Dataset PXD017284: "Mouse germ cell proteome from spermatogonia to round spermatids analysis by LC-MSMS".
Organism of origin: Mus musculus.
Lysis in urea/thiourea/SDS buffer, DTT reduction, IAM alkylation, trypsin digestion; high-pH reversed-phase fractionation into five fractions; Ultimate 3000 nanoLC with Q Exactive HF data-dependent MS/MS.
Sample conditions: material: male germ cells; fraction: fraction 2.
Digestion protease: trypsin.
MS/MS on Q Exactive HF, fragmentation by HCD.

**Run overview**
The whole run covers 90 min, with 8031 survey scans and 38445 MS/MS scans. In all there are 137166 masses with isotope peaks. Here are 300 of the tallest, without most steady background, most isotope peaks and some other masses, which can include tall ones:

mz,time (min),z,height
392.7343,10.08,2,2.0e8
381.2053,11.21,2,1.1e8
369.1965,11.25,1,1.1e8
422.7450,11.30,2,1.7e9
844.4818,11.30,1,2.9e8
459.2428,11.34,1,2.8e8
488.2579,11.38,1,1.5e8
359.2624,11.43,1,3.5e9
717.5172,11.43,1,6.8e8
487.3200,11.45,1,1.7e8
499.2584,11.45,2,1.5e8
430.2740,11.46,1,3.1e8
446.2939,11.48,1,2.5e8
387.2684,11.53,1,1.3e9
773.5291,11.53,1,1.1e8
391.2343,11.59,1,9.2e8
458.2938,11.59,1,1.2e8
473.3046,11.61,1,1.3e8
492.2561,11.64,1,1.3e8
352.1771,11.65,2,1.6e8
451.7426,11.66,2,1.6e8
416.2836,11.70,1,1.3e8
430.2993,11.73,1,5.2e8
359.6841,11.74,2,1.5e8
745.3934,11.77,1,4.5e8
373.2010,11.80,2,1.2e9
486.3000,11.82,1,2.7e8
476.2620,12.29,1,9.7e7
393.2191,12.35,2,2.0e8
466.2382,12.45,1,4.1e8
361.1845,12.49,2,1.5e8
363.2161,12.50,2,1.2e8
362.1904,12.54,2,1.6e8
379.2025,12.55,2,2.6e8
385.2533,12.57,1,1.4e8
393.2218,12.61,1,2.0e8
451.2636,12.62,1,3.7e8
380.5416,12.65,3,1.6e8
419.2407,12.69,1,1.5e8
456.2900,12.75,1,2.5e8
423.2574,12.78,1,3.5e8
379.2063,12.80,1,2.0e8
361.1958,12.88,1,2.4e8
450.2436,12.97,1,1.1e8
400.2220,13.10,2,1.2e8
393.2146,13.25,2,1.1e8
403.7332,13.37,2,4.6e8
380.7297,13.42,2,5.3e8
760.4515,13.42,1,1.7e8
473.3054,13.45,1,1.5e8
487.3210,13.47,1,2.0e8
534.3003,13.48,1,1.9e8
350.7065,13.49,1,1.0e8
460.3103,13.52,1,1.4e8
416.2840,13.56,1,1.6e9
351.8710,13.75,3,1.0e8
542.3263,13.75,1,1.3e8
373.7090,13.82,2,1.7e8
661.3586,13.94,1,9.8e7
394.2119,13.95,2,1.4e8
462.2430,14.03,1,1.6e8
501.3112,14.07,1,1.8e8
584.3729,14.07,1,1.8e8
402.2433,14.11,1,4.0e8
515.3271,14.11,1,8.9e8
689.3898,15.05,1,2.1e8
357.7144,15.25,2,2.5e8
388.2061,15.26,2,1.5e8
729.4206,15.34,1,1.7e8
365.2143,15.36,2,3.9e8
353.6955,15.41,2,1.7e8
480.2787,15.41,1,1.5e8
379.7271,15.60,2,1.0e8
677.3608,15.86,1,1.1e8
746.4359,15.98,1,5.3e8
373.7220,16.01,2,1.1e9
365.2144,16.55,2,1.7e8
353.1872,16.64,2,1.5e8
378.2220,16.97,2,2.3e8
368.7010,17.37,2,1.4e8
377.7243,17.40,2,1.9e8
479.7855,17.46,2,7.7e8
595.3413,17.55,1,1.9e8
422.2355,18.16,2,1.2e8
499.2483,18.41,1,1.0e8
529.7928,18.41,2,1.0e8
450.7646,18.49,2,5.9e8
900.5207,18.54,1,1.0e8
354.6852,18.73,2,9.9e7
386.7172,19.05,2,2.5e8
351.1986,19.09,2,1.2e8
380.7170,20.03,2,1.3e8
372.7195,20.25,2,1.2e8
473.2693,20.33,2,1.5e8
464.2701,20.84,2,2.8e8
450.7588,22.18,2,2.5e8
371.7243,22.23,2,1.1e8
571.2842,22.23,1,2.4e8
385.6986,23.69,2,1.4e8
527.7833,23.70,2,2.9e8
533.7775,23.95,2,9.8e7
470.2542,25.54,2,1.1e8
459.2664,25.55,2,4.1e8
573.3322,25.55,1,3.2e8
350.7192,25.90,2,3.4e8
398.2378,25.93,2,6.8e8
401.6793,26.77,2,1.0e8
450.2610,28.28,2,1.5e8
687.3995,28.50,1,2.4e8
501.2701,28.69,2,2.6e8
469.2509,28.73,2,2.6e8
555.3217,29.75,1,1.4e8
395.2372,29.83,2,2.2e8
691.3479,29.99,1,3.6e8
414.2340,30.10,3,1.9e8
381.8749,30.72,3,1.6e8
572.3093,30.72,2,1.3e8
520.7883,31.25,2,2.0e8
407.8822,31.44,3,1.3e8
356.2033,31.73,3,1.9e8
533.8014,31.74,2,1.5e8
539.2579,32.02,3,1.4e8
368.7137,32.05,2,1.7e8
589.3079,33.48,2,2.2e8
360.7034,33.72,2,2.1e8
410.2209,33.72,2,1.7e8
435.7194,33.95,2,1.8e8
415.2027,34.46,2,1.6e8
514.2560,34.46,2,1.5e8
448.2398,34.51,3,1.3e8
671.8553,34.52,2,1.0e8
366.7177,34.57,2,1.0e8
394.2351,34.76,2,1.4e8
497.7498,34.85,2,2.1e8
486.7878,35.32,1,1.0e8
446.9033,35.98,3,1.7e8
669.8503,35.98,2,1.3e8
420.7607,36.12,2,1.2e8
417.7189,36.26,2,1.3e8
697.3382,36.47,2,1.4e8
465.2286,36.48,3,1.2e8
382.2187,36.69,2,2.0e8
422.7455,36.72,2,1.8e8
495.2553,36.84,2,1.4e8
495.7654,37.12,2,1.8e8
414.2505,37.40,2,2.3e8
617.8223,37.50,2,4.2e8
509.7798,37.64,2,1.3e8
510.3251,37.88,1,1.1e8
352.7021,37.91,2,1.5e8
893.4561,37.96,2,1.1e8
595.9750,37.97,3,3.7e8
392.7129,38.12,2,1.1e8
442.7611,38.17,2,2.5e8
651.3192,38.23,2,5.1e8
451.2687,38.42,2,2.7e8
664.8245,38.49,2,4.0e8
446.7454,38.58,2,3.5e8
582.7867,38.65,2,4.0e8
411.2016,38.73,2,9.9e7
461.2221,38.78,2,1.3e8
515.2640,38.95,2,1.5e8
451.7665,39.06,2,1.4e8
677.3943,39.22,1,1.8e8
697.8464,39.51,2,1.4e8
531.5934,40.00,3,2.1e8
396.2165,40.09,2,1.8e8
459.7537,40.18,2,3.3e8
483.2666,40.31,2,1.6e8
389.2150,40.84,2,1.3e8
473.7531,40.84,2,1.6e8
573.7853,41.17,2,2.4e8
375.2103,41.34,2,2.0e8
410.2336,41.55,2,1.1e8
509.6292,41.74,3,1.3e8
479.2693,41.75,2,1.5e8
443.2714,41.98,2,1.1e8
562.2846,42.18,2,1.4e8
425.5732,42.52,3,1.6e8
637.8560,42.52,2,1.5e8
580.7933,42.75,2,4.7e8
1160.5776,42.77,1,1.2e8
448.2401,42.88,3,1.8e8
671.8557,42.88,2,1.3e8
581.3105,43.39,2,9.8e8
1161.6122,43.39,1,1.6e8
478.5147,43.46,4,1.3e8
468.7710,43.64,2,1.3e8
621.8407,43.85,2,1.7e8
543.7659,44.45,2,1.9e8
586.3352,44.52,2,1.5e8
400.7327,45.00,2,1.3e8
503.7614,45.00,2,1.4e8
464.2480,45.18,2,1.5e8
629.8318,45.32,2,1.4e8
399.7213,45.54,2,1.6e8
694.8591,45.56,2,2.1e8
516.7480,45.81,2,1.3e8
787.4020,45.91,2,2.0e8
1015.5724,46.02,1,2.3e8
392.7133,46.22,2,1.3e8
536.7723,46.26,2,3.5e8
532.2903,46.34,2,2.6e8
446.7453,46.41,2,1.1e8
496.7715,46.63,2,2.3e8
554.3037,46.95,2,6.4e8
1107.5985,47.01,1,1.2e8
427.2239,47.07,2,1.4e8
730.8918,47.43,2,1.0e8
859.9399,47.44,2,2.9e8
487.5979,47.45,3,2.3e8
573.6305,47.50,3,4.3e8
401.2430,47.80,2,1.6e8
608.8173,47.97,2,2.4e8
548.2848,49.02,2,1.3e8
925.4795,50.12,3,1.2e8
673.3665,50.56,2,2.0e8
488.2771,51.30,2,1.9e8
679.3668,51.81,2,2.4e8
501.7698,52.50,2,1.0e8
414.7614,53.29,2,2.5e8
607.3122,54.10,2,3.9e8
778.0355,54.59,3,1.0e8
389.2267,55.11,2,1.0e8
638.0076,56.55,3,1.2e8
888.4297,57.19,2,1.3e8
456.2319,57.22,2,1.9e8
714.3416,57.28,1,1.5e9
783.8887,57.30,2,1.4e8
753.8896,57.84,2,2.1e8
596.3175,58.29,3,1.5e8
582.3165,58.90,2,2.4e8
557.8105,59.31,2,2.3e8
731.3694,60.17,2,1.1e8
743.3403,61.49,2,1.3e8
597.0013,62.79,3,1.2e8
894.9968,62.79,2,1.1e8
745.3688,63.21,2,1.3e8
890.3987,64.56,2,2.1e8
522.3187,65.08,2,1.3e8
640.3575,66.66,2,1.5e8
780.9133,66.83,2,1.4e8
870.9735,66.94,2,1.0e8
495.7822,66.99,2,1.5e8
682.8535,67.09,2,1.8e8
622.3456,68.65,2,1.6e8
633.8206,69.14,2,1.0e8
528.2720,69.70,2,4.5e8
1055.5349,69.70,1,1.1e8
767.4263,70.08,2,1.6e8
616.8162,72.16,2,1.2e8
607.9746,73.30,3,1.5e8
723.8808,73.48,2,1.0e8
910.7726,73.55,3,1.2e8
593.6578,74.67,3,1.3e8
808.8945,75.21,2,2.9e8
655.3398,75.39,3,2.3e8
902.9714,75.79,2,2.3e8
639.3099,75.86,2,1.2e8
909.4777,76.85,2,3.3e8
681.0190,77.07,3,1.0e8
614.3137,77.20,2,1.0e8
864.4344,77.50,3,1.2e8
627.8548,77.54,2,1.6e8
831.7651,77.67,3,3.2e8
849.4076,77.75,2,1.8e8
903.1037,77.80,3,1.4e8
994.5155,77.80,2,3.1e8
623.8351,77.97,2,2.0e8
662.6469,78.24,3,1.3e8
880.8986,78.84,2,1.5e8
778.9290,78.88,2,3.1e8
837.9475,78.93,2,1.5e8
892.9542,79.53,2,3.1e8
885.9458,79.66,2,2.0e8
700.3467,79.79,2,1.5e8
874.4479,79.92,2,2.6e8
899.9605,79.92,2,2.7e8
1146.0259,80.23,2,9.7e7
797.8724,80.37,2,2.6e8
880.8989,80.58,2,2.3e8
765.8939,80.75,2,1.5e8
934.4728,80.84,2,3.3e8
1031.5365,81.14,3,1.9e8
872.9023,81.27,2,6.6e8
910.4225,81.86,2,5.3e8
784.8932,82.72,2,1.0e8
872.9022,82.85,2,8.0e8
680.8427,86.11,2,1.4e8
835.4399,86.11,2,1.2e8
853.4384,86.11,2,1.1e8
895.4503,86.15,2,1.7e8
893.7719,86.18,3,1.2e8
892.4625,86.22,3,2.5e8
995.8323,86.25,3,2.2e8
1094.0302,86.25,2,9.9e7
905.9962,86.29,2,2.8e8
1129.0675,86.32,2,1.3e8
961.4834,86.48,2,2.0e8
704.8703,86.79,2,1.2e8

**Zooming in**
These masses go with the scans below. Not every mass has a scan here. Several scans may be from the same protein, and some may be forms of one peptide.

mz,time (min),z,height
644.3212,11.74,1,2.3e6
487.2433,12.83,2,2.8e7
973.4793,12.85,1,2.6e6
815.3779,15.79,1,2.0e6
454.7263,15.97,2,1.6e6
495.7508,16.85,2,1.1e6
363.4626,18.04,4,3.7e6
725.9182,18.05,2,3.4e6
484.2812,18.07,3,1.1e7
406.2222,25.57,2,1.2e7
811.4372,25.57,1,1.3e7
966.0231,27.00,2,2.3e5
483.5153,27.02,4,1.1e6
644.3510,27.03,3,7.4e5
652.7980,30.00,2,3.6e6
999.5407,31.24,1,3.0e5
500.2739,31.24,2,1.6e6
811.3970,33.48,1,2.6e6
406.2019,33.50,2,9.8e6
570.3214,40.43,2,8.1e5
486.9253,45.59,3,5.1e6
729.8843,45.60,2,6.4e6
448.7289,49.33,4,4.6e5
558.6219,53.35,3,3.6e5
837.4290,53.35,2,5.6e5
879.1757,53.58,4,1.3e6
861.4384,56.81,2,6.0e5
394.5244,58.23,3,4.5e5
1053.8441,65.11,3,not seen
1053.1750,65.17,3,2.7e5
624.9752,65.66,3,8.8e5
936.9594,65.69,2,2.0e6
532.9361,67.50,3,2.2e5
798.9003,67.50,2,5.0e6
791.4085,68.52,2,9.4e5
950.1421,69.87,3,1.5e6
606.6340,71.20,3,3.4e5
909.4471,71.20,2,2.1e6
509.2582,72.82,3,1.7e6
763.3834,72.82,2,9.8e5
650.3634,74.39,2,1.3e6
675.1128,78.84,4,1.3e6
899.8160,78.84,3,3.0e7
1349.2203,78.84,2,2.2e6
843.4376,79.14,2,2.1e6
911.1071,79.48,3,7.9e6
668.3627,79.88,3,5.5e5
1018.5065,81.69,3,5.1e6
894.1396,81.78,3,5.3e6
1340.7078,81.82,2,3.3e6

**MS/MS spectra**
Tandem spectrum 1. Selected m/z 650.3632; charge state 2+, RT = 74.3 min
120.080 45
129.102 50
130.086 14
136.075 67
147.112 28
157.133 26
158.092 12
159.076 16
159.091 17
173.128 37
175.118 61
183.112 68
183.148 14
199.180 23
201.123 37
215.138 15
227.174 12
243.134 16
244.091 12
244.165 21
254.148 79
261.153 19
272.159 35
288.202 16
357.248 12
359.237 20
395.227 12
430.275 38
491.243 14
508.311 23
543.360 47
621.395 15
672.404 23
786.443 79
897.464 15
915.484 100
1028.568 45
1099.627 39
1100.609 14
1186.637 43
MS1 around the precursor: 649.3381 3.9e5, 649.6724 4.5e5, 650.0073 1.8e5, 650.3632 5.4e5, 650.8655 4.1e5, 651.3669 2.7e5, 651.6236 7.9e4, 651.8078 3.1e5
Peak annotations:
175.12,y1 +R
288.20,y2 +L
359.24,y3 +A
430.28,y4 +A
543.36,y5 +L
672.40,y6 +E
786.44,y7 +N
915.48,y8 +E
1028.57,y9 +L
1186.64,y11 +SA
201.12,b2 +IS
272.16,b3 +A
158.09,y1-NH3
183.11,b2-H2O
254.15,b3-H2O
173.13,a2
244.17,a3
159.08,int(SA)
215.14,int(LE-CO)
243.13,int(LE)
244.09,int(EN)
Best hit: ISALENELAALR, probability 99%
Protein: Mitochondrial fission regulator 1 (Mtfr1, Q99MB2)

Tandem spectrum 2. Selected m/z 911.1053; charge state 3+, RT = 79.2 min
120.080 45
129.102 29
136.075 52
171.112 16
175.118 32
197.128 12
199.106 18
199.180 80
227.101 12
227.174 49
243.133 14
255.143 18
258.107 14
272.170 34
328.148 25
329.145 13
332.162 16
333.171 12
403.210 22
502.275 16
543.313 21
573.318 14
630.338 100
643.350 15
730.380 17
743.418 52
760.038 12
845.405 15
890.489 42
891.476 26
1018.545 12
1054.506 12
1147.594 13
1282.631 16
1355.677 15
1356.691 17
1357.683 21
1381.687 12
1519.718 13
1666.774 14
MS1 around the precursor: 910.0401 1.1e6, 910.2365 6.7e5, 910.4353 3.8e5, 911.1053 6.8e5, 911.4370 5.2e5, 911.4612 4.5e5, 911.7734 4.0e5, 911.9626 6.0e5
Peak annotations:
175.12,y1 +R
272.17,y2 +P
403.21,y3 +M
502.28,y4 +V
573.32,y5 +A
630.34,y6 +G
743.42,y7 +L
890.49,y8 +F
1018.55,y9 +Q
1147.59,y10 +E
1519.72,y13 +QED
1666.77,y14 +F
227.17,b2 +LL
255.14,y2-NH3
243.13,y4-NH3++
199.18,a2
171.11,int(LG)
258.11,int(QE)
120.08,imm. F
Best hit: LLESLQENHFQEDEQFLGAVMPR at M+1, probability 90%
Protein: Selenide, water dikinase 1 (Sephs1, Q8BH69)
Looks chimeric with: TPEIVDLYSNFPIGEK (2+), giving b2 199.11, b3 328.15, y5 543.31, y11 1282.63, y12 1381.69

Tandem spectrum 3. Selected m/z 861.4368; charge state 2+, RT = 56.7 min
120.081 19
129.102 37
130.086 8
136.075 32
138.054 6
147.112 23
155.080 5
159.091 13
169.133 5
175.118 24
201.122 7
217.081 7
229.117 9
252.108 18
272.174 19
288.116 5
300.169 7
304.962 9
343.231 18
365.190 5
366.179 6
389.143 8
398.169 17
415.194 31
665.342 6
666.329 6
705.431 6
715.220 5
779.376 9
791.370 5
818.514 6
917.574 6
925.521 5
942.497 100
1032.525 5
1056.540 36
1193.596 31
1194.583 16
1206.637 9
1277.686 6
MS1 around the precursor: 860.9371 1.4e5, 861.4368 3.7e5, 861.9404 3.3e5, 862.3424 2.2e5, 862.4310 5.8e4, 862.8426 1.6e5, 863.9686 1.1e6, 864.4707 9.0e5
Peak annotations:
147.11,y1 +K
343.23,y3 +PV
705.43,y6 +FSK
818.51,y7 +L
917.57,y8 +V
1206.64,y10 +C[Carbamidomethyl]E
1277.69,y11 +A
229.12,b2 +LD
129.10,y1-H2O
130.09,y1-NH3
779.38,b14-H2O++
201.12,a2
288.12,int(SEA)
389.14,int(C[Carbamidomethyl]EV)
120.08,imm. F
Best hit: LDSEAC[Carbamidomethyl]EVLFSKPVK, probability 99%
Protein: E3 ubiquitin-protein ligase UBR4 (Ubr4, A2AN08)

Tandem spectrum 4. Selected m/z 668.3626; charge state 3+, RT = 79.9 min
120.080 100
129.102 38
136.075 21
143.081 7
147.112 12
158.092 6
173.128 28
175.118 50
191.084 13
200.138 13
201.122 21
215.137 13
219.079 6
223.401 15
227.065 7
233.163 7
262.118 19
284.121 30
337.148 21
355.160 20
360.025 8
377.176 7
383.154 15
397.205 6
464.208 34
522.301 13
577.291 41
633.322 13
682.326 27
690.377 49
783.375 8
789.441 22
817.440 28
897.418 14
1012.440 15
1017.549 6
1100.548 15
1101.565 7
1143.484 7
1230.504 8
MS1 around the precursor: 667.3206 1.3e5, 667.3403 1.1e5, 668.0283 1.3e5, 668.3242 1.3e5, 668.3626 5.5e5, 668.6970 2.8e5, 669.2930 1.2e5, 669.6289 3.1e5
Peak annotations: none made
Best hit: no peptide assigned

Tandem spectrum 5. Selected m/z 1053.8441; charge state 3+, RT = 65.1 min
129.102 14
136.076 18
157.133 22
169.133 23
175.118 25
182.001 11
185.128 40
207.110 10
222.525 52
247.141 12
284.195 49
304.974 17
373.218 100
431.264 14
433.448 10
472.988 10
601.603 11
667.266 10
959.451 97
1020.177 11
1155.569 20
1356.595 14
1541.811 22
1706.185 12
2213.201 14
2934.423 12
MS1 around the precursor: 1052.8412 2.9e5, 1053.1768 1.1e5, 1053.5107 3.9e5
Peak annotations:
175.12,y1 +R
373.22,y3 +PT
959.45,y9
1155.57,y11 +PV
185.13,b2 +AL
284.20,b3 +V
431.26,b4 +F
157.13,a2
247.14,int(VF)
Best hit: ALVFLSNQDGQKDPASEGSGPVPMTAADPTR at M+3, probability 60%
Protein: snRNA-activating protein complex subunit 2 (Snapc2, Q91XA5), if the peptide is right

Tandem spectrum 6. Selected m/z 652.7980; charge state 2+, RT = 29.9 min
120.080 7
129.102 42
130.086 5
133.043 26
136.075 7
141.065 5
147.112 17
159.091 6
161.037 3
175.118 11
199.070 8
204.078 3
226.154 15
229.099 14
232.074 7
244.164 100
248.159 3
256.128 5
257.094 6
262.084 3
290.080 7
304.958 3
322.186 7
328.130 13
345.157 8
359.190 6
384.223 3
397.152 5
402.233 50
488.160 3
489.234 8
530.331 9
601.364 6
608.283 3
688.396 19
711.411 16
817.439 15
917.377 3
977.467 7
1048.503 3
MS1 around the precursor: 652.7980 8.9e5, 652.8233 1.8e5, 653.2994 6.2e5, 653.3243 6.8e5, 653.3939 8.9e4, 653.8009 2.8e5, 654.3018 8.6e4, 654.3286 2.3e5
Peak annotations:
147.11,y1 +K
248.16,y2 +T
402.23,y4 +PG
530.33,y5 +K
601.36,y6 +A
688.40,y7 +S
817.44,y8 +E
977.47,y9 +C[Carbamidomethyl]
489.23,y9++
1048.50,y10 +A
257.09,b2 +C[Pyro-carbamidomethyl]I
328.13,b3 +A
488.16,b4 +C[Carbamidomethyl]
129.10,y1-H2O
130.09,y1-NH3
384.22,y4-H2O
229.10,a2
256.13,int(PGT)
345.16,int(IAC[Carbamidomethyl])
133.04,imm. C(cam)
Best hit: C[Pyro-carbamidomethyl]IAC[Carbamidomethyl]ESAKPGTK, probability 75%
Protein: Nuclear pore complex protein Nup153 (Nup153, E9Q3G8), if the peptide is right

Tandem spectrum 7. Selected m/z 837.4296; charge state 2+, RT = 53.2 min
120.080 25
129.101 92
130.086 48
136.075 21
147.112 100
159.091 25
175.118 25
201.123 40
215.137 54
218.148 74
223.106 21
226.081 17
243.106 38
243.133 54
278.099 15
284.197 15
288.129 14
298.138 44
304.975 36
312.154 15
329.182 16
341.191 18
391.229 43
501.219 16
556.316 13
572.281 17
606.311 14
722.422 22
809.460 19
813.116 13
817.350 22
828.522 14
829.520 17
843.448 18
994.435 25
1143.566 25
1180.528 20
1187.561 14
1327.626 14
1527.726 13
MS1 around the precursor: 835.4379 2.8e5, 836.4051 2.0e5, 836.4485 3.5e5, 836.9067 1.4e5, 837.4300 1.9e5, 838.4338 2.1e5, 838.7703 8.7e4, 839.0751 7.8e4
Peak annotations:
147.11,y1 +K
218.15,y2 +A
556.32,b5
843.45,b7 +TW
1143.57,b10 +AND
572.28,b10++
1527.73,b14
129.10,y1-H2O
130.09,y1-NH3
201.12,y2-NH3
329.18,y3-H2O
159.09,imm. W
Best hit: RTQVATWANDALEAK, probability 90%
Protein: Probable RNA-binding protein 19 (Rbm19, Q8R3C6)

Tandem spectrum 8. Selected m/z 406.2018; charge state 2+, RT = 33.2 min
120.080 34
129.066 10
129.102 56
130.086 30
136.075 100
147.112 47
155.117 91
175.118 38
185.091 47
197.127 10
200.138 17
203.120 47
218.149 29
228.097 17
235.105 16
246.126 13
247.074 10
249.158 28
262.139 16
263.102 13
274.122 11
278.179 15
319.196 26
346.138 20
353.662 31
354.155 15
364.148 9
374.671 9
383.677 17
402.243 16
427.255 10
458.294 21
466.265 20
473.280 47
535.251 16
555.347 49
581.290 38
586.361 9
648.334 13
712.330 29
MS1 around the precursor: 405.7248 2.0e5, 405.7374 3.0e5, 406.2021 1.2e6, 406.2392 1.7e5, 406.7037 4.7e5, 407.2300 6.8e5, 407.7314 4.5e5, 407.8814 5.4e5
Peak annotations:
147.11,y1 +K
218.15,y2 +A
319.20,y3 +T
466.27,y4 +F
581.29,y5 +D
712.33,y6 +M
346.14,b3 +VMD
129.10,y1-H2O
130.09,y1-NH3
200.14,y2-H2O
203.12,a2
364.15,int(DFT)
120.08,imm. F
Best hit: VMDFTAK, probability 99%
Protein: Non-SMC condensin I complex, subunit G (Ncapg, E9PWG6)

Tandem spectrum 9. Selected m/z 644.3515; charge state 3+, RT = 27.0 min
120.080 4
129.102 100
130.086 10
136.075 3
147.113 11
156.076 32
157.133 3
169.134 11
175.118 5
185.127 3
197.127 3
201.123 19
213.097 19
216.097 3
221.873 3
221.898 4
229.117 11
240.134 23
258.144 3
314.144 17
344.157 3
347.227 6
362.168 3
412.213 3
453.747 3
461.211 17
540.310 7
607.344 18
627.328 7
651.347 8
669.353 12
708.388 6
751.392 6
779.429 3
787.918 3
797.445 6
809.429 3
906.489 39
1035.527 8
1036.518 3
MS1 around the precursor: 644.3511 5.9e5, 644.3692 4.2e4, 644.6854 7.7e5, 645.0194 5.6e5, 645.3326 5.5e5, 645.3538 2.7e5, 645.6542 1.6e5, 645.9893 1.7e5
Peak annotations:
147.11,y1 +K
347.23,y3 +TV
607.34,y5 +PY
708.39,y6 +T
809.43,y7 +T
906.49,y8 +P
453.75,y8++
1035.53,y9 +E
787.92,y14++
229.12,b2 +VE
129.10,y1-H2O
130.09,y1-NH3
751.39,b7-NH3
201.12,a2
344.16,int(TPY-H2O)
362.17,int(TPY)
412.21,int(PVSQ)
540.31,int(PVSQK)
669.35,int(PVSQKE)
136.08,imm. Y
Best hit: VEKPVSQKEPTTPYTVK, probability 99%
Protein: Probable RNA-binding protein 19 (Rbm19, Q8R3C6)

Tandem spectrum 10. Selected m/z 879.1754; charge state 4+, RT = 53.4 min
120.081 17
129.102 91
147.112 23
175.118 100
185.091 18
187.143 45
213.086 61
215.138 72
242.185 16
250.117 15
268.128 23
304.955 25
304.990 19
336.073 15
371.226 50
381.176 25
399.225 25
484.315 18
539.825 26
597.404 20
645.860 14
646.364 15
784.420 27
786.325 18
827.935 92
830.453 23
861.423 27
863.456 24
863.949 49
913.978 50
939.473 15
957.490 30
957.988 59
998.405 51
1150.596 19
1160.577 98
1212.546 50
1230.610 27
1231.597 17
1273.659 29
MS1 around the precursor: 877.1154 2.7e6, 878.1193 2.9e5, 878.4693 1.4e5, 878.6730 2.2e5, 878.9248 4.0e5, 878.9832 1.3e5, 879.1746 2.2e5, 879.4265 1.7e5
Peak annotations:
175.12,y1 +R
539.83,y9++
645.86,y11++ +PD
784.42,y13++ +NY
827.94,y14++ +S
863.46,y15++ +A
913.98,y16++ +T
957.49,y17++ +S
1150.60,y21++
215.14,b2 +IT
1212.55,b12
187.14,a2
381.18,int(PDPA)
646.36,y11++ iso1
957.99,y17++ iso1
Best hit: ITPDPAGSNTEEPSTTSTASNYPDVLTRPSLHR at M+2, probability 90%
Protein: Nuclear pore complex protein Nup153 (Nup153, E9Q3G8)

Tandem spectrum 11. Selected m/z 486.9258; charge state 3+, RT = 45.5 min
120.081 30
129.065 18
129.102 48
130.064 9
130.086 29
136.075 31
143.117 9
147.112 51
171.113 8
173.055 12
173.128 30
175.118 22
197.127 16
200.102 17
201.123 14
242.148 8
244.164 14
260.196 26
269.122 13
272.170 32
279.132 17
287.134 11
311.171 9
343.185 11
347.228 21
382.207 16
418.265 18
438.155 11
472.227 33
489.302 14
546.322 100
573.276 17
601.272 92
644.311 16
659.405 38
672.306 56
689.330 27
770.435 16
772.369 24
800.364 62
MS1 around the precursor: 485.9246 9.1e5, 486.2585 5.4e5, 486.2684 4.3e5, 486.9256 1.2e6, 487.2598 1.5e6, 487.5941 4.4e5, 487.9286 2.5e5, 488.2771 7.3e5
Peak annotations:
147.11,y1 +K
260.20,y2 +L
347.23,y3 +S
418.27,y4 +A
489.30,y5 +A
546.32,y6 +G
659.41,y7 +L
343.19,b2 +RW
472.23,b3 +E
601.27,b4 +E
672.31,b5 +A
800.36,b6 +Q
129.10,y1-H2O
130.09,y1-NH3
201.12,y4-NH3++
770.44,y8-NH3
573.28,a4
644.31,a5
772.37,a6
129.07,int(GA)
143.12,int(LG-CO)
171.11,int(LG)
200.10,int(AQ)
242.15,int(QL)
287.13,int(GAAS)
Best hit: RWEEAQLGAASLK, probability 99%
Protein: Pre-mRNA-splicing factor ATP-dependent RNA helicase DHX16 (Dhx16, Q921Y1)

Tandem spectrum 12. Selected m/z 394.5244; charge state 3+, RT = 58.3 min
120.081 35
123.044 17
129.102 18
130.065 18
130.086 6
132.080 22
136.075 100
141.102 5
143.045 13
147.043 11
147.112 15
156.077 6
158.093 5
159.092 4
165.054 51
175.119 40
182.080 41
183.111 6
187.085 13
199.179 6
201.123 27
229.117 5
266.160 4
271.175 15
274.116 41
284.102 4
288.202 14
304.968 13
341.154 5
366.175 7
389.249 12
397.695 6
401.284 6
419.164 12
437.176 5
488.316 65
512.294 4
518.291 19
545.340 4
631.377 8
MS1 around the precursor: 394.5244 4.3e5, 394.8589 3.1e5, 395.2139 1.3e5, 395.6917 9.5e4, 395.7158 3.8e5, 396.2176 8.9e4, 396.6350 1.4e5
Peak annotations: none made
Best hit: no confident match

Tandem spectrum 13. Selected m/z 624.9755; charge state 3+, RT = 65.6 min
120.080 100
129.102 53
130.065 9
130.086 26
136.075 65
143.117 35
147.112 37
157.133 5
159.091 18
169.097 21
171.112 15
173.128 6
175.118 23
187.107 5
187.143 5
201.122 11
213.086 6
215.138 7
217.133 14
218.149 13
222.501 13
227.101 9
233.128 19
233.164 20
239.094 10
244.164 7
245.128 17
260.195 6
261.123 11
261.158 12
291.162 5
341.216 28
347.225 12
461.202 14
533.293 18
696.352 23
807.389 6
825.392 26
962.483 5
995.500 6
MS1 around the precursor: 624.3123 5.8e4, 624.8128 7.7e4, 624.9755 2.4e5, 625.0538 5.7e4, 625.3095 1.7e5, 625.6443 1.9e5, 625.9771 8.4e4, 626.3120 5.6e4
Peak annotations:
147.11,y1 +K
260.20,y2 +L
347.23,y3 +S
533.29,y5 +GE
696.35,y6 +Y
825.39,y7 +E
995.50,y9 +GI
169.10,b2 +PA
129.10,y1-H2O
130.09,y1-NH3
807.39,y7-H2O
143.12,int(GI-CO)
171.11,int(GI)
173.13,int(IS-CO)
201.12,int(IS)
120.08,imm. F
136.08,imm. Y
Best hit: PAISTFSSSGIEYGESLK, probability 90%
Protein: Nuclear pore complex protein Nup153 (Nup153, E9Q3G8)

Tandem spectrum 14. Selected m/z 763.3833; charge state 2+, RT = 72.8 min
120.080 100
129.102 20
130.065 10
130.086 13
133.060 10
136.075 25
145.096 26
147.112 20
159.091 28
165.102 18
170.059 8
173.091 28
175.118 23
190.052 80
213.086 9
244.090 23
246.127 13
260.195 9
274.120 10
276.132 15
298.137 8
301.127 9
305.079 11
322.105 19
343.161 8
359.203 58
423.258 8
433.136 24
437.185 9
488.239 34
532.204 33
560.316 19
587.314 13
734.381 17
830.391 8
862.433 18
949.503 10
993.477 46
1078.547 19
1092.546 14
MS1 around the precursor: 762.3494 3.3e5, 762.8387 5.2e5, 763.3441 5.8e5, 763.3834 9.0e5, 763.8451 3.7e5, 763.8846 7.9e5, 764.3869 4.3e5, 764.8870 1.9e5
Peak annotations:
147.11,y1 +K
260.20,y2 +L
423.26,y3 +Y
560.32,y4 +H
949.50,y7 +EFI
1078.55,y8 +E
173.09,b2 +TA
129.10,y1-H2O
130.09,y1-NH3
145.10,a2
120.08,imm. F
136.08,imm. Y
Best hit: TAFQEEFIHYLK, probability 99%
Protein: Non-SMC condensin I complex, subunit G (Ncapg, E9PWG6)

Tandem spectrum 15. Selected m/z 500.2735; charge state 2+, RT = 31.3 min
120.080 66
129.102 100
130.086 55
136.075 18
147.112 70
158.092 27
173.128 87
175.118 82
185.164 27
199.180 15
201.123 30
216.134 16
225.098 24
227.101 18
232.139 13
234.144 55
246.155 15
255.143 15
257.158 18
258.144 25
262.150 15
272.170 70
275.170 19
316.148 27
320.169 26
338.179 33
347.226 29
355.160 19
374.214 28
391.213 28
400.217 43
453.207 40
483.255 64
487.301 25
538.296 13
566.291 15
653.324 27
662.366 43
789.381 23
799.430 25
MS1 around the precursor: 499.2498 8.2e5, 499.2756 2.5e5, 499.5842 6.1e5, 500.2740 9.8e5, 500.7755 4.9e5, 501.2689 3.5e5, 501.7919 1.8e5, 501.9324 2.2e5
Peak annotations:
147.11,y1 +K
234.14,y2 +S
347.23,y3 +L
662.37,y6 +SLD
799.43,y7 +H
400.22,y7++
201.12,b2 +SL
338.18,b3 +H
538.30,b5 +SL
653.32,b6 +D
129.10,y1-H2O
130.09,y1-NH3
216.13,y2-H2O
391.21,y7-H2O++
320.17,b3-H2O
173.13,a2
225.10,int(HS)
316.15,int(SLD)
453.21,int(HSLD)
Best hit: SLHSLDLSK, probability 99%
Protein: Leucine-rich repeat protein 1 (Lrr1, D3YY91)

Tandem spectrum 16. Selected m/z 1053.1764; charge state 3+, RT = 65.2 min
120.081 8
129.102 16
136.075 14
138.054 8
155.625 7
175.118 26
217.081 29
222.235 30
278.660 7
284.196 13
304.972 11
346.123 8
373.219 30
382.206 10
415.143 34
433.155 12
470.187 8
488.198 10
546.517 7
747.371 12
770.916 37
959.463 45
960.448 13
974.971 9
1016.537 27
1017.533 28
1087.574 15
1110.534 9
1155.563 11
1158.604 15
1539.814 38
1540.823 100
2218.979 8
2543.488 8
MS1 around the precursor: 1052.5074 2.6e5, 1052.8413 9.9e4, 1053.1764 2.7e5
Peak annotations:
175.12,y1 +R
373.22,y3 +PT
959.46,y9
1155.56,y11 +PV
284.20,b3 +ALV
120.08,imm. F
Best hit: ALVFLSNQDGQKDPASEGSGPVPMTAADPTR at M+1, probability 60%
Protein: snRNA-activating protein complex subunit 2 (Snapc2, Q91XA5), if the peptide is right

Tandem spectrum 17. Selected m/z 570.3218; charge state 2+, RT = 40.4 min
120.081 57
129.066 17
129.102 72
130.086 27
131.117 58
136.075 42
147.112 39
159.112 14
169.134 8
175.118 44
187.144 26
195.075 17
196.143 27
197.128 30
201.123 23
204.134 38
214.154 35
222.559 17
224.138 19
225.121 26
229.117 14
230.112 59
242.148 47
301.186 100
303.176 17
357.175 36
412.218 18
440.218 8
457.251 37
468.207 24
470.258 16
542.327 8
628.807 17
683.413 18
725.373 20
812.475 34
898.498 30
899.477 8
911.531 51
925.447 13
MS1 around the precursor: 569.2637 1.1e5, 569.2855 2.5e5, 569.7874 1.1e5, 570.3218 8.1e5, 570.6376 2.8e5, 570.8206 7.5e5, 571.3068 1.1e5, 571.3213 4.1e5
Peak annotations:
147.11,y1 +K
204.13,y2 +G
301.19,y3 +P
542.33,y5 +LQ
898.50,y8 +N[Deamidated]LQ
242.15,b2 +LQ
357.18,b3 +N[Deamidated]
470.26,b4 +L
129.10,y1-H2O
130.09,y1-NH3
412.22,y4-NH3
224.14,b2-H2O
225.12,b2-NH3
214.15,a2
Best hit: LQN[Deamidated]LQLQPGK, probability 99%
Protein: Sterol carrier protein 2 (Scp2, P32020)

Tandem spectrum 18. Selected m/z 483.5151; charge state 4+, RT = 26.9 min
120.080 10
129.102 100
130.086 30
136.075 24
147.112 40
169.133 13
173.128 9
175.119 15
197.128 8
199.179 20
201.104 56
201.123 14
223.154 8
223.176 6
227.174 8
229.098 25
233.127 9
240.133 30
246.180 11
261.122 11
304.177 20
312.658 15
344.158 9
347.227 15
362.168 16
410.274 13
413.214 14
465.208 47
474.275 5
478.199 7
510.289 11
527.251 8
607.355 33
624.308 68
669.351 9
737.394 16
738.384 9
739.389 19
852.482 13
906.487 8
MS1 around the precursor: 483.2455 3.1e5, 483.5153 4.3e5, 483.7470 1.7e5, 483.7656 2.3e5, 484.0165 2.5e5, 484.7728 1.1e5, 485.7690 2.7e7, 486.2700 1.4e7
The same neutral mass as scan 9, at another charge and at about the same time. Shared peaks include that scan's y1, y3 and y8.
Peak annotations:
147.11,y1 +K
246.18,y2 +V
347.23,y3 +T
510.29,y4 +Y
304.18,y5++ +P
906.49,y8 +PTT
739.39,y13++
129.10,y1-H2O
130.09,y1-NH3
201.12,a2
344.16,int(TPY-H2O)
362.17,int(TPY)
669.35,int(PVSQKE)
136.08,imm. Y
Best hit: VEKPVSQKEPTTPYTVK, probability 90%
Protein: Probable RNA-binding protein 19 (Rbm19, Q8R3C6)

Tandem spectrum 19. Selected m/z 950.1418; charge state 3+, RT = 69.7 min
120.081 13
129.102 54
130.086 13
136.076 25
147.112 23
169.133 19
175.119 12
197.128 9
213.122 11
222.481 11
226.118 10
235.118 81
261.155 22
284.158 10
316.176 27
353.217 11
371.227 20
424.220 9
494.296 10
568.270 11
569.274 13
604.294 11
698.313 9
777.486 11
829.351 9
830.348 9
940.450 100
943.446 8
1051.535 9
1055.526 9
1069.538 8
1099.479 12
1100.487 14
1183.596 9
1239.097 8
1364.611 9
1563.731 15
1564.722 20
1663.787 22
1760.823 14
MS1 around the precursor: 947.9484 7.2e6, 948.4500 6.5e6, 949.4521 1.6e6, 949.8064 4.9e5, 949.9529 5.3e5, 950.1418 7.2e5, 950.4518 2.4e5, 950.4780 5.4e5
Peak annotations: none made
Best hit: no peptide assigned

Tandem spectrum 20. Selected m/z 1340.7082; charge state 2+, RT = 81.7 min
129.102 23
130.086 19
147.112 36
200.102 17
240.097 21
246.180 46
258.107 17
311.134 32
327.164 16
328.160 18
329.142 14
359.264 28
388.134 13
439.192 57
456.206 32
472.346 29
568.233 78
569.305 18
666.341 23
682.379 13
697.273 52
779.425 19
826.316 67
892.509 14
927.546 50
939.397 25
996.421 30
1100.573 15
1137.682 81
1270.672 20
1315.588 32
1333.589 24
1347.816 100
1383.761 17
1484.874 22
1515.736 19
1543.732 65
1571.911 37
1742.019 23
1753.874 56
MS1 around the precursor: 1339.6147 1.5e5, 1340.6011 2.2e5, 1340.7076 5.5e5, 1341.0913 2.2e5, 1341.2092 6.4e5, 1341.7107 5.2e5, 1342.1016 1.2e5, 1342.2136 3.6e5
Peak annotations:
147.11,y1 +K
246.18,y2 +V
359.26,y3 +L
472.35,y4 +L
927.55,y9
1137.68,y11 +PL
1347.82,y13 +PI
1484.87,y14 +H
1571.91,y15 +S
1742.02,y17 +GI
240.10,b2 +[Gln->pyro-Glu]-QQ
311.13,b3 +A
439.19,b4 +Q
568.23,b5 +E
697.27,b6 +E
826.32,b7 +E
939.40,b8 +L
996.42,b9 +G
1333.59,b12 +ISH
1543.73,b14 +PI
1753.87,b16 +PL
129.10,y1-H2O
130.09,y1-NH3
1315.59,b12-H2O
1515.74,a14
200.10,int(QA)
258.11,int(QE)
327.16,int(PSAA)
328.16,int(QAQ)
329.14,int(AQE)
388.13,int(EEE)
456.21,int(PSAAE)
Best hit: [Gln->pyro-Glu]-QQAQEEELGISHPIPLPSAAELLVK, probability 99%
Protein: Doublesex- and mab-3-related transcription factor 1 (Dmrt1, Q9QZ59)

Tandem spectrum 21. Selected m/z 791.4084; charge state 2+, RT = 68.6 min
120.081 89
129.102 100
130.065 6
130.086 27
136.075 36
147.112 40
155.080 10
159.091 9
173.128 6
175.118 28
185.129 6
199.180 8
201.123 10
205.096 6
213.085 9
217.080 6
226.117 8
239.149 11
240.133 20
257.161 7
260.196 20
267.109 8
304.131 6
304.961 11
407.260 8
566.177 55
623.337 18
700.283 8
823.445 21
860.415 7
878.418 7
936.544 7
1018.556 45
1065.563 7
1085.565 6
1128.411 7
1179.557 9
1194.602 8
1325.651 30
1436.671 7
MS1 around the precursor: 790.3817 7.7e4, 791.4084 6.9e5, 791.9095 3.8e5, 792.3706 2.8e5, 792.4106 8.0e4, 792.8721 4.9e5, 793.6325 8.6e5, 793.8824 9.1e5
Peak annotations:
147.11,y1 +K
260.20,y2 +L
407.26,y3 +F
623.34,y5 +SE
823.45,y7 +TV
936.54,y8 +L
1065.56,y9 +E
1194.60,y10 +E
1325.65,y11 +M
257.16,b2 +KQ
860.42,b7
129.10,y1-H2O
130.09,y1-NH3
1436.67,y12-NH3
239.15,b2-H2O
240.13,b2-NH3
173.13,int(TV-CO)
201.12,int(TV)
217.08,int(SE)
120.08,imm. F
Best hit: KQMEELTVSEFLK, probability 99%
Protein: Baculoviral IAP repeat-containing protein 5 (Birc5, O70201)

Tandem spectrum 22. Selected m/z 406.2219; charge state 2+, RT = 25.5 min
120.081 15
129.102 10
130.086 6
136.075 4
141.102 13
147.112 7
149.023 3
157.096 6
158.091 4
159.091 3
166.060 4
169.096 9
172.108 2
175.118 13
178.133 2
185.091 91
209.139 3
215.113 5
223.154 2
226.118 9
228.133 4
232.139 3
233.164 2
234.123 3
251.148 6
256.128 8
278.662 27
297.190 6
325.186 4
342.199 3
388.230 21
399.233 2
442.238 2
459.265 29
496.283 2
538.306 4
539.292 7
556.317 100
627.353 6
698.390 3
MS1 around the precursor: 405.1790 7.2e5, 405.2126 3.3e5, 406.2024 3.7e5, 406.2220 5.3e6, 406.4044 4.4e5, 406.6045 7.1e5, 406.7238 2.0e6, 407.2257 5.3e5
Peak annotations:
175.12,y1 +R
232.14,y2 +G
388.23,y4 +GV
459.27,y5 +A
556.32,y6 +P
278.66,y6++
627.35,y7 +A
698.39,y8 +A
185.09,b2 +[Acetyl]-AA
256.13,b3 +A
158.09,y1-NH3
215.11,y2-NH3
442.24,y5-NH3
539.29,y6-NH3
157.10,a2
228.13,a3
141.10,int(AP-CO)
169.10,int(AP)
226.12,int(PAG)
325.19,int(PAGV)
Best hit: [Acetyl]-AAAPAGVGR, probability 99%
Protein: Coiled-coil domain-containing protein 12 (Ccdc12, Q8R344)

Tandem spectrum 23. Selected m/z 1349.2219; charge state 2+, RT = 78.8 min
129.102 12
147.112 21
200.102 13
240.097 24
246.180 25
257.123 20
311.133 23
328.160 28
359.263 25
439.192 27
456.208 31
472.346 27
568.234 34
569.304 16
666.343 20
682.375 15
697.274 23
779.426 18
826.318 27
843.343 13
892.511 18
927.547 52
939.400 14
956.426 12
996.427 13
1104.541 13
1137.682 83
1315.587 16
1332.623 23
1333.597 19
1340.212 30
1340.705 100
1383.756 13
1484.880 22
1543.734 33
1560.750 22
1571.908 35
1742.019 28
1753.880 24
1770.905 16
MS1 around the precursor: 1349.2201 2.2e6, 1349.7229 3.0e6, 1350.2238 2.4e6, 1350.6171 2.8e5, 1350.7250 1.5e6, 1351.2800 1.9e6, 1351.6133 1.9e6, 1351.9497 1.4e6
Relative to scan 20, the neutral mass is about 17.03 Da heavier. The peaks in common include that scan's y2, y3, y4, y9, y11, y14, y15 and y17. Shifted by that mass: scan 20's b2 to 257.12, b3 to 328.16, b7 to 843.34, b8 to 956.43, b14 to 1560.75.
Peak annotations:
147.11,y1 +K
246.18,y2 +V
359.26,y3 +L
472.35,y4 +L
927.55,y9
1137.68,y11 +PL
1484.88,y14 +HPI
1571.91,y15 +S
1742.02,y17 +GI
257.12,b2 +QQ
328.16,b3 +A
843.34,b7
956.43,b8 +L
1560.75,b14
1770.91,b16 +PL
129.10,y1-H2O
240.10,b2-NH3
311.13,b3-NH3
439.19,b4-NH3
568.23,b5-NH3
697.27,b6-NH3
826.32,b7-NH3
939.40,b8-NH3
996.43,b9-NH3
1332.62,b12-H2O
1333.60,b12-NH3
1543.73,b14-NH3
1753.88,b16-NH3
1104.54,b21-H2O++
1340.21,p-H2O++
1340.71,p-NH3++
200.10,int(QA)
456.21,int(PSAAE)
Best hit: QQAQEEELGISHPIPLPSAAELLVK, probability 99%
Protein: Doublesex- and mab-3-related transcription factor 1 (Dmrt1, Q9QZ59)

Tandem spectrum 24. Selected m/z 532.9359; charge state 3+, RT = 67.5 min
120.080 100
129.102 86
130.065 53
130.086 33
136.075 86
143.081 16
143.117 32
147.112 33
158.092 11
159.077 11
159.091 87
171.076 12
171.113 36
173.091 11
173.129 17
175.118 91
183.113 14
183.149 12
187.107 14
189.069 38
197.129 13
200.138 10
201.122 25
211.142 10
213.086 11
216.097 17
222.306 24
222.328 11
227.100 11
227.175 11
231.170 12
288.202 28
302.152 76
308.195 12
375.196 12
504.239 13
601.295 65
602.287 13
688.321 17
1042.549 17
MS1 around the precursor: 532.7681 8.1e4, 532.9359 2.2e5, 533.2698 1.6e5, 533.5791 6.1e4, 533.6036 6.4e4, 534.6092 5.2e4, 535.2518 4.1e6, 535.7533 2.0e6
Peak annotations:
175.12,y1 +R
375.20,y3 +AE
504.24,y4 +E
601.30,y5 +P
688.32,y6 +S
216.10,b2 +NT
158.09,y1-NH3
308.20,int(LPP)
159.09,imm. W
Best hit: NTSLPPLWSPEAER, probability 90%
Protein: Nuclear pore complex protein Nup153 (Nup153, E9Q3G8)

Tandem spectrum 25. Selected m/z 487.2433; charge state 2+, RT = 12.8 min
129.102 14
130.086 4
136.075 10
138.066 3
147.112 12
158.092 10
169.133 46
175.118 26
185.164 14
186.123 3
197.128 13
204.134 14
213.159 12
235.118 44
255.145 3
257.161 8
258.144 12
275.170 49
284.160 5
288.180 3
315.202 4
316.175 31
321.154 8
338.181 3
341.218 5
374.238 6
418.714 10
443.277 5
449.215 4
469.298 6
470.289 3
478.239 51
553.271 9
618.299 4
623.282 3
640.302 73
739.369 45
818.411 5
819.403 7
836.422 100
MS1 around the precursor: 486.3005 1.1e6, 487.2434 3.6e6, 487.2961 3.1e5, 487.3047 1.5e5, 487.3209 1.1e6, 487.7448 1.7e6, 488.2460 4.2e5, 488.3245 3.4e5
Peak annotations:
175.12,y1 +R
338.18,y2 +Y
553.27,y4 +SQ
640.30,y5 +S
739.37,y6 +V
836.42,y7 +P
418.71,y7++
235.12,b2 +HP
158.09,y1-NH3
321.15,y2-NH3
449.22,y3-NH3
623.28,y5-NH3
818.41,y7-H2O
819.40,y7-NH3
316.18,b3-H2O
618.30,b6-H2O
478.24,p-H2O++
169.13,int(PV-CO)
197.13,int(PV)
284.16,int(PVS)
136.08,imm. Y
Best hit: HPVSSQYR, probability 99%
Protein: Doublesex- and mab-3-related transcription factor 1 (Dmrt1, Q9QZ59)

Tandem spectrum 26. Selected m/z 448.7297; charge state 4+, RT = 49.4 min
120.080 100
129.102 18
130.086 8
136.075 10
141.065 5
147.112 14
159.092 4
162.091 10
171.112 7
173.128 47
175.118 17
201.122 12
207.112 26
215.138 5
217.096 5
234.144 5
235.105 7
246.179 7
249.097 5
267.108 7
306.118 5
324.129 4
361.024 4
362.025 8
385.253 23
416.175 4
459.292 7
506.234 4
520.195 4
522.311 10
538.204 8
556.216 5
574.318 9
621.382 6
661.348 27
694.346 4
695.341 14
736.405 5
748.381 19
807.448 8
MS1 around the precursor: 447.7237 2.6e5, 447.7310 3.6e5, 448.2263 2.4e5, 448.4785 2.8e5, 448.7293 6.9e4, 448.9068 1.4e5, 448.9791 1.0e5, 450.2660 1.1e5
Peak annotations:
175.12,y1 +R
385.25,y3 +PI
522.31,y4 +H
621.38,y5 +V
736.41,y6 +D
807.45,y7 +A
267.11,b2 +EH
324.13,b3 +G
556.22,b5 +MT
249.10,b2-H2O
306.12,b3-H2O
538.20,b5-H2O
Best hit: EHGMTVQSIADVHPIR at M+2, probability 99%
Protein: Phosphorylase b kinase regulatory subunit alpha, liver isoform (Phka2, Q8BWJ3)

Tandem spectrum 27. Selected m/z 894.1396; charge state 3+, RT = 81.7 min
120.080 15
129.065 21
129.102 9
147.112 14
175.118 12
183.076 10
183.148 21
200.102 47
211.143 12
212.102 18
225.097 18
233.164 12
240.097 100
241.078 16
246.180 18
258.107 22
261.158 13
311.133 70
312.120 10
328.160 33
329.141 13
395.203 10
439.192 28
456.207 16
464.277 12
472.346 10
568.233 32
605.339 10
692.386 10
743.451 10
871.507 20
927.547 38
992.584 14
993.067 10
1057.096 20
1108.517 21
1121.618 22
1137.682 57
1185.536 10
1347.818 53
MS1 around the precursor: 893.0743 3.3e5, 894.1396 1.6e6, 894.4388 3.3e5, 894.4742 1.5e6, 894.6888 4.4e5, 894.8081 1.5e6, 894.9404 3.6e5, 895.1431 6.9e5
The same neutral mass as scan 20, in a different charge state and at about the same time. Recurring here: scan 20's b4, b5, y1, y2, y4, y9, y11 and y13.
Peak annotations:
147.11,y1 +K
246.18,y2 +V
472.35,y4 +LL
927.55,y9
464.28,y9++
1137.68,y11 +PL
1347.82,y13 +PI
871.51,y17++
1057.10,y20++ +EEL
1121.62,y21++ +E
240.10,b2 +[Gln->pyro-Glu]-QQ
311.13,b3 +A
439.19,b4 +Q
568.23,b5 +E
129.10,y1-H2O
212.10,a2
183.15,int(PI-CO)
200.10,int(QA)
211.14,int(PI)
225.10,int(SH)
258.11,int(QE)
328.16,int(QAQ)
395.20,int(GISH)
456.21,int(PSAAE)
Best hit: [Gln->pyro-Glu]-QQAQEEELGISHPIPLPSAAELLVK, probability 99%
Protein: Doublesex- and mab-3-related transcription factor 1 (Dmrt1, Q9QZ59)

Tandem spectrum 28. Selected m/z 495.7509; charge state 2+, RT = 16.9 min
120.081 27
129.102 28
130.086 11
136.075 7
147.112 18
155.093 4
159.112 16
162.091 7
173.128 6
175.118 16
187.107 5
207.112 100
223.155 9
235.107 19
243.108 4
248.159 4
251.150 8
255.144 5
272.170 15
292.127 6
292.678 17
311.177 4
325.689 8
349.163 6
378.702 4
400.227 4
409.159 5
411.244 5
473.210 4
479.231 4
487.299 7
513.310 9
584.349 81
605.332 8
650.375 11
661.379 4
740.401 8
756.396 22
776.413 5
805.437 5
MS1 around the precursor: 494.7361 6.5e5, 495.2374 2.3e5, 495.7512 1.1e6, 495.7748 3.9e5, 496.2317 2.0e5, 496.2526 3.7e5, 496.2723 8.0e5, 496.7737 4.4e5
Peak annotations:
175.12,y1 +R
272.17,y2 +P
487.30,y4 +SK
584.35,y5 +P
292.68,y5++
756.40,y7 +GD
378.70,y7++
235.11,b2 +SF
292.13,b3 +G
255.14,y2-NH3
207.11,a2
120.08,imm. F
Best hit: SFGDPSKPR, probability 99%
Protein: Probable RNA-binding protein 19 (Rbm19, Q8R3C6)

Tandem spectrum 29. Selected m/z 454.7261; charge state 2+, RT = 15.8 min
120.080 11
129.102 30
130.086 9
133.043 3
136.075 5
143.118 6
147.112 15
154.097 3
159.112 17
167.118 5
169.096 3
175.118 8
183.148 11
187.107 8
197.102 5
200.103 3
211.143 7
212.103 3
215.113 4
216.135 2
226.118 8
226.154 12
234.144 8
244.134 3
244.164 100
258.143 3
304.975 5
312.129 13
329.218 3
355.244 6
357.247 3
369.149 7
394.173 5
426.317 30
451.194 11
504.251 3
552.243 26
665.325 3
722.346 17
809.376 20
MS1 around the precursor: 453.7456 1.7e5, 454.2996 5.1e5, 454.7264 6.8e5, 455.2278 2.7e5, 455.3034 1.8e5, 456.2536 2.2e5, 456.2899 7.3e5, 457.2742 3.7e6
Peak annotations:
147.11,y1 +K
234.14,y2 +S
394.17,y3 +C[Carbamidomethyl]
451.19,y4 +G
552.24,y5 +T
665.33,y6 +I
722.35,y7 +G
809.38,y8 +S
187.11,b2 +VS
129.10,y1-H2O
130.09,y1-NH3
169.10,b2-H2O
226.12,b3-H2O
159.11,a2
216.14,a3
258.14,int(SGI)
133.04,imm. C(cam)
Best hit: VSGITGC[Carbamidomethyl]SK, probability 99%
Protein: Spermatogenesis- and oogenesis-specific basic helix-loop-helix-containing protein 1 (Sohlh1, Q6IUP1)

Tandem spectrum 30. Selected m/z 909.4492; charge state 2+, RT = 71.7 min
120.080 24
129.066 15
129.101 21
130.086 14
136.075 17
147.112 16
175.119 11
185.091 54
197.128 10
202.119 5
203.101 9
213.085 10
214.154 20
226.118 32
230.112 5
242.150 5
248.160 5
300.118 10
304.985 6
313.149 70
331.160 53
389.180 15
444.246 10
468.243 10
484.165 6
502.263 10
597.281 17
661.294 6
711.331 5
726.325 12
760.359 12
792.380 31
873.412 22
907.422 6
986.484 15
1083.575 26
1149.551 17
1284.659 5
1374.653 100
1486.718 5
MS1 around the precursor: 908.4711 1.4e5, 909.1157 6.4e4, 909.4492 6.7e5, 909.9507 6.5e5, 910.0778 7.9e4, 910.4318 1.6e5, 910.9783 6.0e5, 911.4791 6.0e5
Peak annotations:
147.11,y1 +K
248.16,y2 +T
468.24,y4 +GY
597.28,y5 +E
726.33,y6 +E
873.41,y7 +F
986.48,y8 +L
1149.55,y9 +Y
1374.65,y11 +PQ
203.10,b2 +TT
331.16,b3 +Q
444.25,b4 +I
129.10,y1-H2O
130.09,y1-NH3
185.09,b2-H2O
313.15,b3-H2O
202.12,int(TQ-CO)
214.15,int(QI-CO)
226.12,int(PQ)
230.11,int(TQ)
242.15,int(QI)
389.18,int(PQY)
502.26,int(IPQY)
120.08,imm. F
136.08,imm. Y
Best hit: TTQIPQYLFEEGYTK, probability 99%
Protein: Pre-mRNA-splicing factor ATP-dependent RNA helicase DHX16 (Dhx16, Q921Y1)

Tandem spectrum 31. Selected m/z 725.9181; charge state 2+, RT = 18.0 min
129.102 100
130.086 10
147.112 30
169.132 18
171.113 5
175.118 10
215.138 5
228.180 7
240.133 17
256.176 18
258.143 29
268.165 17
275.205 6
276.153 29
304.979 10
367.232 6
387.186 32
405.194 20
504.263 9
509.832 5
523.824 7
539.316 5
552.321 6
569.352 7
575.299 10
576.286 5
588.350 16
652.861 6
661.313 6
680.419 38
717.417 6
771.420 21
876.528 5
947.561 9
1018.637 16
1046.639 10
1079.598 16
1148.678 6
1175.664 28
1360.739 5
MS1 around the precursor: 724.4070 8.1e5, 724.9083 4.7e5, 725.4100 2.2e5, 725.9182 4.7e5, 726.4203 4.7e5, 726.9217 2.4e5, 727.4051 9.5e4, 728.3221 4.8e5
Peak annotations:
147.11,y1 +K
276.15,y2 +E
405.19,y3 +E
504.26,y4 +V
575.30,y5 +A
771.42,y7 +PV
256.18,b2 +RV
552.32,b5 +PQA
680.42,b6 +K
876.53,b8 +PV
947.56,b9 +A
1046.64,b10 +V
523.82,b10++
588.35,b11++ +E
652.86,b12++ +E
129.10,y1-H2O
130.09,y1-NH3
258.14,y2-H2O
387.19,y3-H2O
228.18,a2
171.11,int(VA)
268.17,int(PVA)
367.23,int(PVAV)
Best hit: RVPQAKPVAVEEK, probability 99%
Protein: Coiled-coil domain-containing protein 12 (Ccdc12, Q8R344)

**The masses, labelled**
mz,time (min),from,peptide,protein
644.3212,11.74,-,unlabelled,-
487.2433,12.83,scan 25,HPVSSQYR,Dmrt1
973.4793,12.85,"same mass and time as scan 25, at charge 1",HPVSSQYR,Dmrt1
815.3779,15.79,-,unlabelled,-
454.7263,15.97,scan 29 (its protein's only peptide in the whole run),VSGITGC[Carbamidomethyl]SK,Sohlh1 (rests on one peptide)
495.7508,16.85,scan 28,SFGDPSKPR,Rbm19
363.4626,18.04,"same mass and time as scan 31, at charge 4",RVPQAKPVAVEEK,Ccdc12
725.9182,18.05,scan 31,RVPQAKPVAVEEK,Ccdc12
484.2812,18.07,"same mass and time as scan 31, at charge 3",RVPQAKPVAVEEK,Ccdc12
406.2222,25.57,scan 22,[Acetyl]-AAAPAGVGR,Ccdc12
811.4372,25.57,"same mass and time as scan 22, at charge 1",[Acetyl]-AAAPAGVGR,Ccdc12
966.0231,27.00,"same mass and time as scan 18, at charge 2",VEKPVSQKEPTTPYTVK,Rbm19
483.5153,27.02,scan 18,VEKPVSQKEPTTPYTVK,Rbm19
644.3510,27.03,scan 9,VEKPVSQKEPTTPYTVK,Rbm19
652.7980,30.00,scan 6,C[Pyro-carbamidomethyl]IAC[Carbamidomethyl]ESAKPGTK (uncertain),"Nup153, if the peptide is right"
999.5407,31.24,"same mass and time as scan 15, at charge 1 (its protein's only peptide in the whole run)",SLHSLDLSK,Lrr1 (rests on one peptide)
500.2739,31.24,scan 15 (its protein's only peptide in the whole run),SLHSLDLSK,Lrr1 (rests on one peptide)
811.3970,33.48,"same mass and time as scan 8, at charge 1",VMDFTAK,Ncapg
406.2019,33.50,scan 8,VMDFTAK,Ncapg
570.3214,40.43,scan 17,LQN[Deamidated]LQLQPGK,Scp2
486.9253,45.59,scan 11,RWEEAQLGAASLK,Dhx16
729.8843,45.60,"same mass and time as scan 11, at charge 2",RWEEAQLGAASLK,Dhx16
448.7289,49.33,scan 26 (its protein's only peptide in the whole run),EHGMTVQSIADVHPIR at M+2,Phka2 (rests on one peptide)
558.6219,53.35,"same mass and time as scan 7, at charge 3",RTQVATWANDALEAK,Rbm19
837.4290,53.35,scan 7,RTQVATWANDALEAK,Rbm19
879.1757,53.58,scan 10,ITPDPAGSNTEEPSTTSTASNYPDVLTRPSLHR at M+2,Nup153
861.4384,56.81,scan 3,LDSEAC[Carbamidomethyl]EVLFSKPVK,Ubr4
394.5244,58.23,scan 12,unlabelled,-
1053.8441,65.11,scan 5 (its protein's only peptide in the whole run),ALVFLSNQDGQKDPASEGSGPVPMTAADPTR at M+3 (uncertain),"Snapc2, if the peptide is right (rests on one peptide)"
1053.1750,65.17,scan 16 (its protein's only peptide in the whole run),ALVFLSNQDGQKDPASEGSGPVPMTAADPTR at M+1 (uncertain),"Snapc2, if the peptide is right (rests on one peptide)"
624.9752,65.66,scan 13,PAISTFSSSGIEYGESLK,Nup153
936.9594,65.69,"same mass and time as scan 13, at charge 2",PAISTFSSSGIEYGESLK,Nup153
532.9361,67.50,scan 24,NTSLPPLWSPEAER,Nup153
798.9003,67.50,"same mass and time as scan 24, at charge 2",NTSLPPLWSPEAER,Nup153
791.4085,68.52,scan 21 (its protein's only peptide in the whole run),KQMEELTVSEFLK,Birc5 (rests on one peptide)
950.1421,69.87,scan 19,unlabelled,-
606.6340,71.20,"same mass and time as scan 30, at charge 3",TTQIPQYLFEEGYTK,Dhx16
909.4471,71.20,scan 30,TTQIPQYLFEEGYTK,Dhx16
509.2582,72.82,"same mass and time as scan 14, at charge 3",TAFQEEFIHYLK,Ncapg
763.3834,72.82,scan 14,TAFQEEFIHYLK,Ncapg
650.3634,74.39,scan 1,ISALENELAALR,Mtfr1
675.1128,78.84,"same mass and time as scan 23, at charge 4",QQAQEEELGISHPIPLPSAAELLVK,Dmrt1
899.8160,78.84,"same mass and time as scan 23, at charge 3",QQAQEEELGISHPIPLPSAAELLVK,Dmrt1
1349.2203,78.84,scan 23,QQAQEEELGISHPIPLPSAAELLVK,Dmrt1
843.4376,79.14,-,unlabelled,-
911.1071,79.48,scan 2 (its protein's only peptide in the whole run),LLESLQENHFQEDEQFLGAVMPR at M+1,Sephs1 (rests on one peptide)
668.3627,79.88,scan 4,unlabelled,-
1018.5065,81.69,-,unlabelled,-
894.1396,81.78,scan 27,[Gln->pyro-Glu]-QQAQEEELGISHPIPLPSAAELLVK,Dmrt1
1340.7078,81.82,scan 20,[Gln->pyro-Glu]-QQAQEEELGISHPIPLPSAAELLVK,Dmrt1

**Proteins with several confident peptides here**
- Scans 7, 9, 18 and 28: 3 peptides of Probable RNA-binding protein 19 (Rbm19, Q8R3C6). These scans cover residues 79-87, 142-156 and 280-296 of its 952 residues.
- Scans 8 and 14: 2 peptides of Non-SMC condensin I complex, subunit G (Ncapg, E9PWG6). These scans cover residues 42-53 and 68-74 of its 1004 residues.
- Scans 10, 13 and 24: 3 peptides of Nuclear pore complex protein Nup153 (Nup153, E9Q3G8). These scans cover residues 102-134, 202-215 and 636-653 of its 1462 residues. Scan 6 may belong here too.
- Scans 11 and 30: 2 peptides of Pre-mRNA-splicing factor ATP-dependent RNA helicase DHX16 (Dhx16, Q921Y1). These scans cover residues 331-343 and 432-446 of its 1044 residues.
- Scans 20, 23, 25 and 27: 2 peptides of Doublesex- and mab-3-related transcription factor 1 (Dmrt1, Q9QZ59). These scans cover residues 122-146 and 280-287 of its 374 residues.
- Scans 22 and 31: 2 peptides of Coiled-coil domain-containing protein 12 (Ccdc12, Q8R344). These scans cover residues 2-10 and 73-85 of its 166 residues.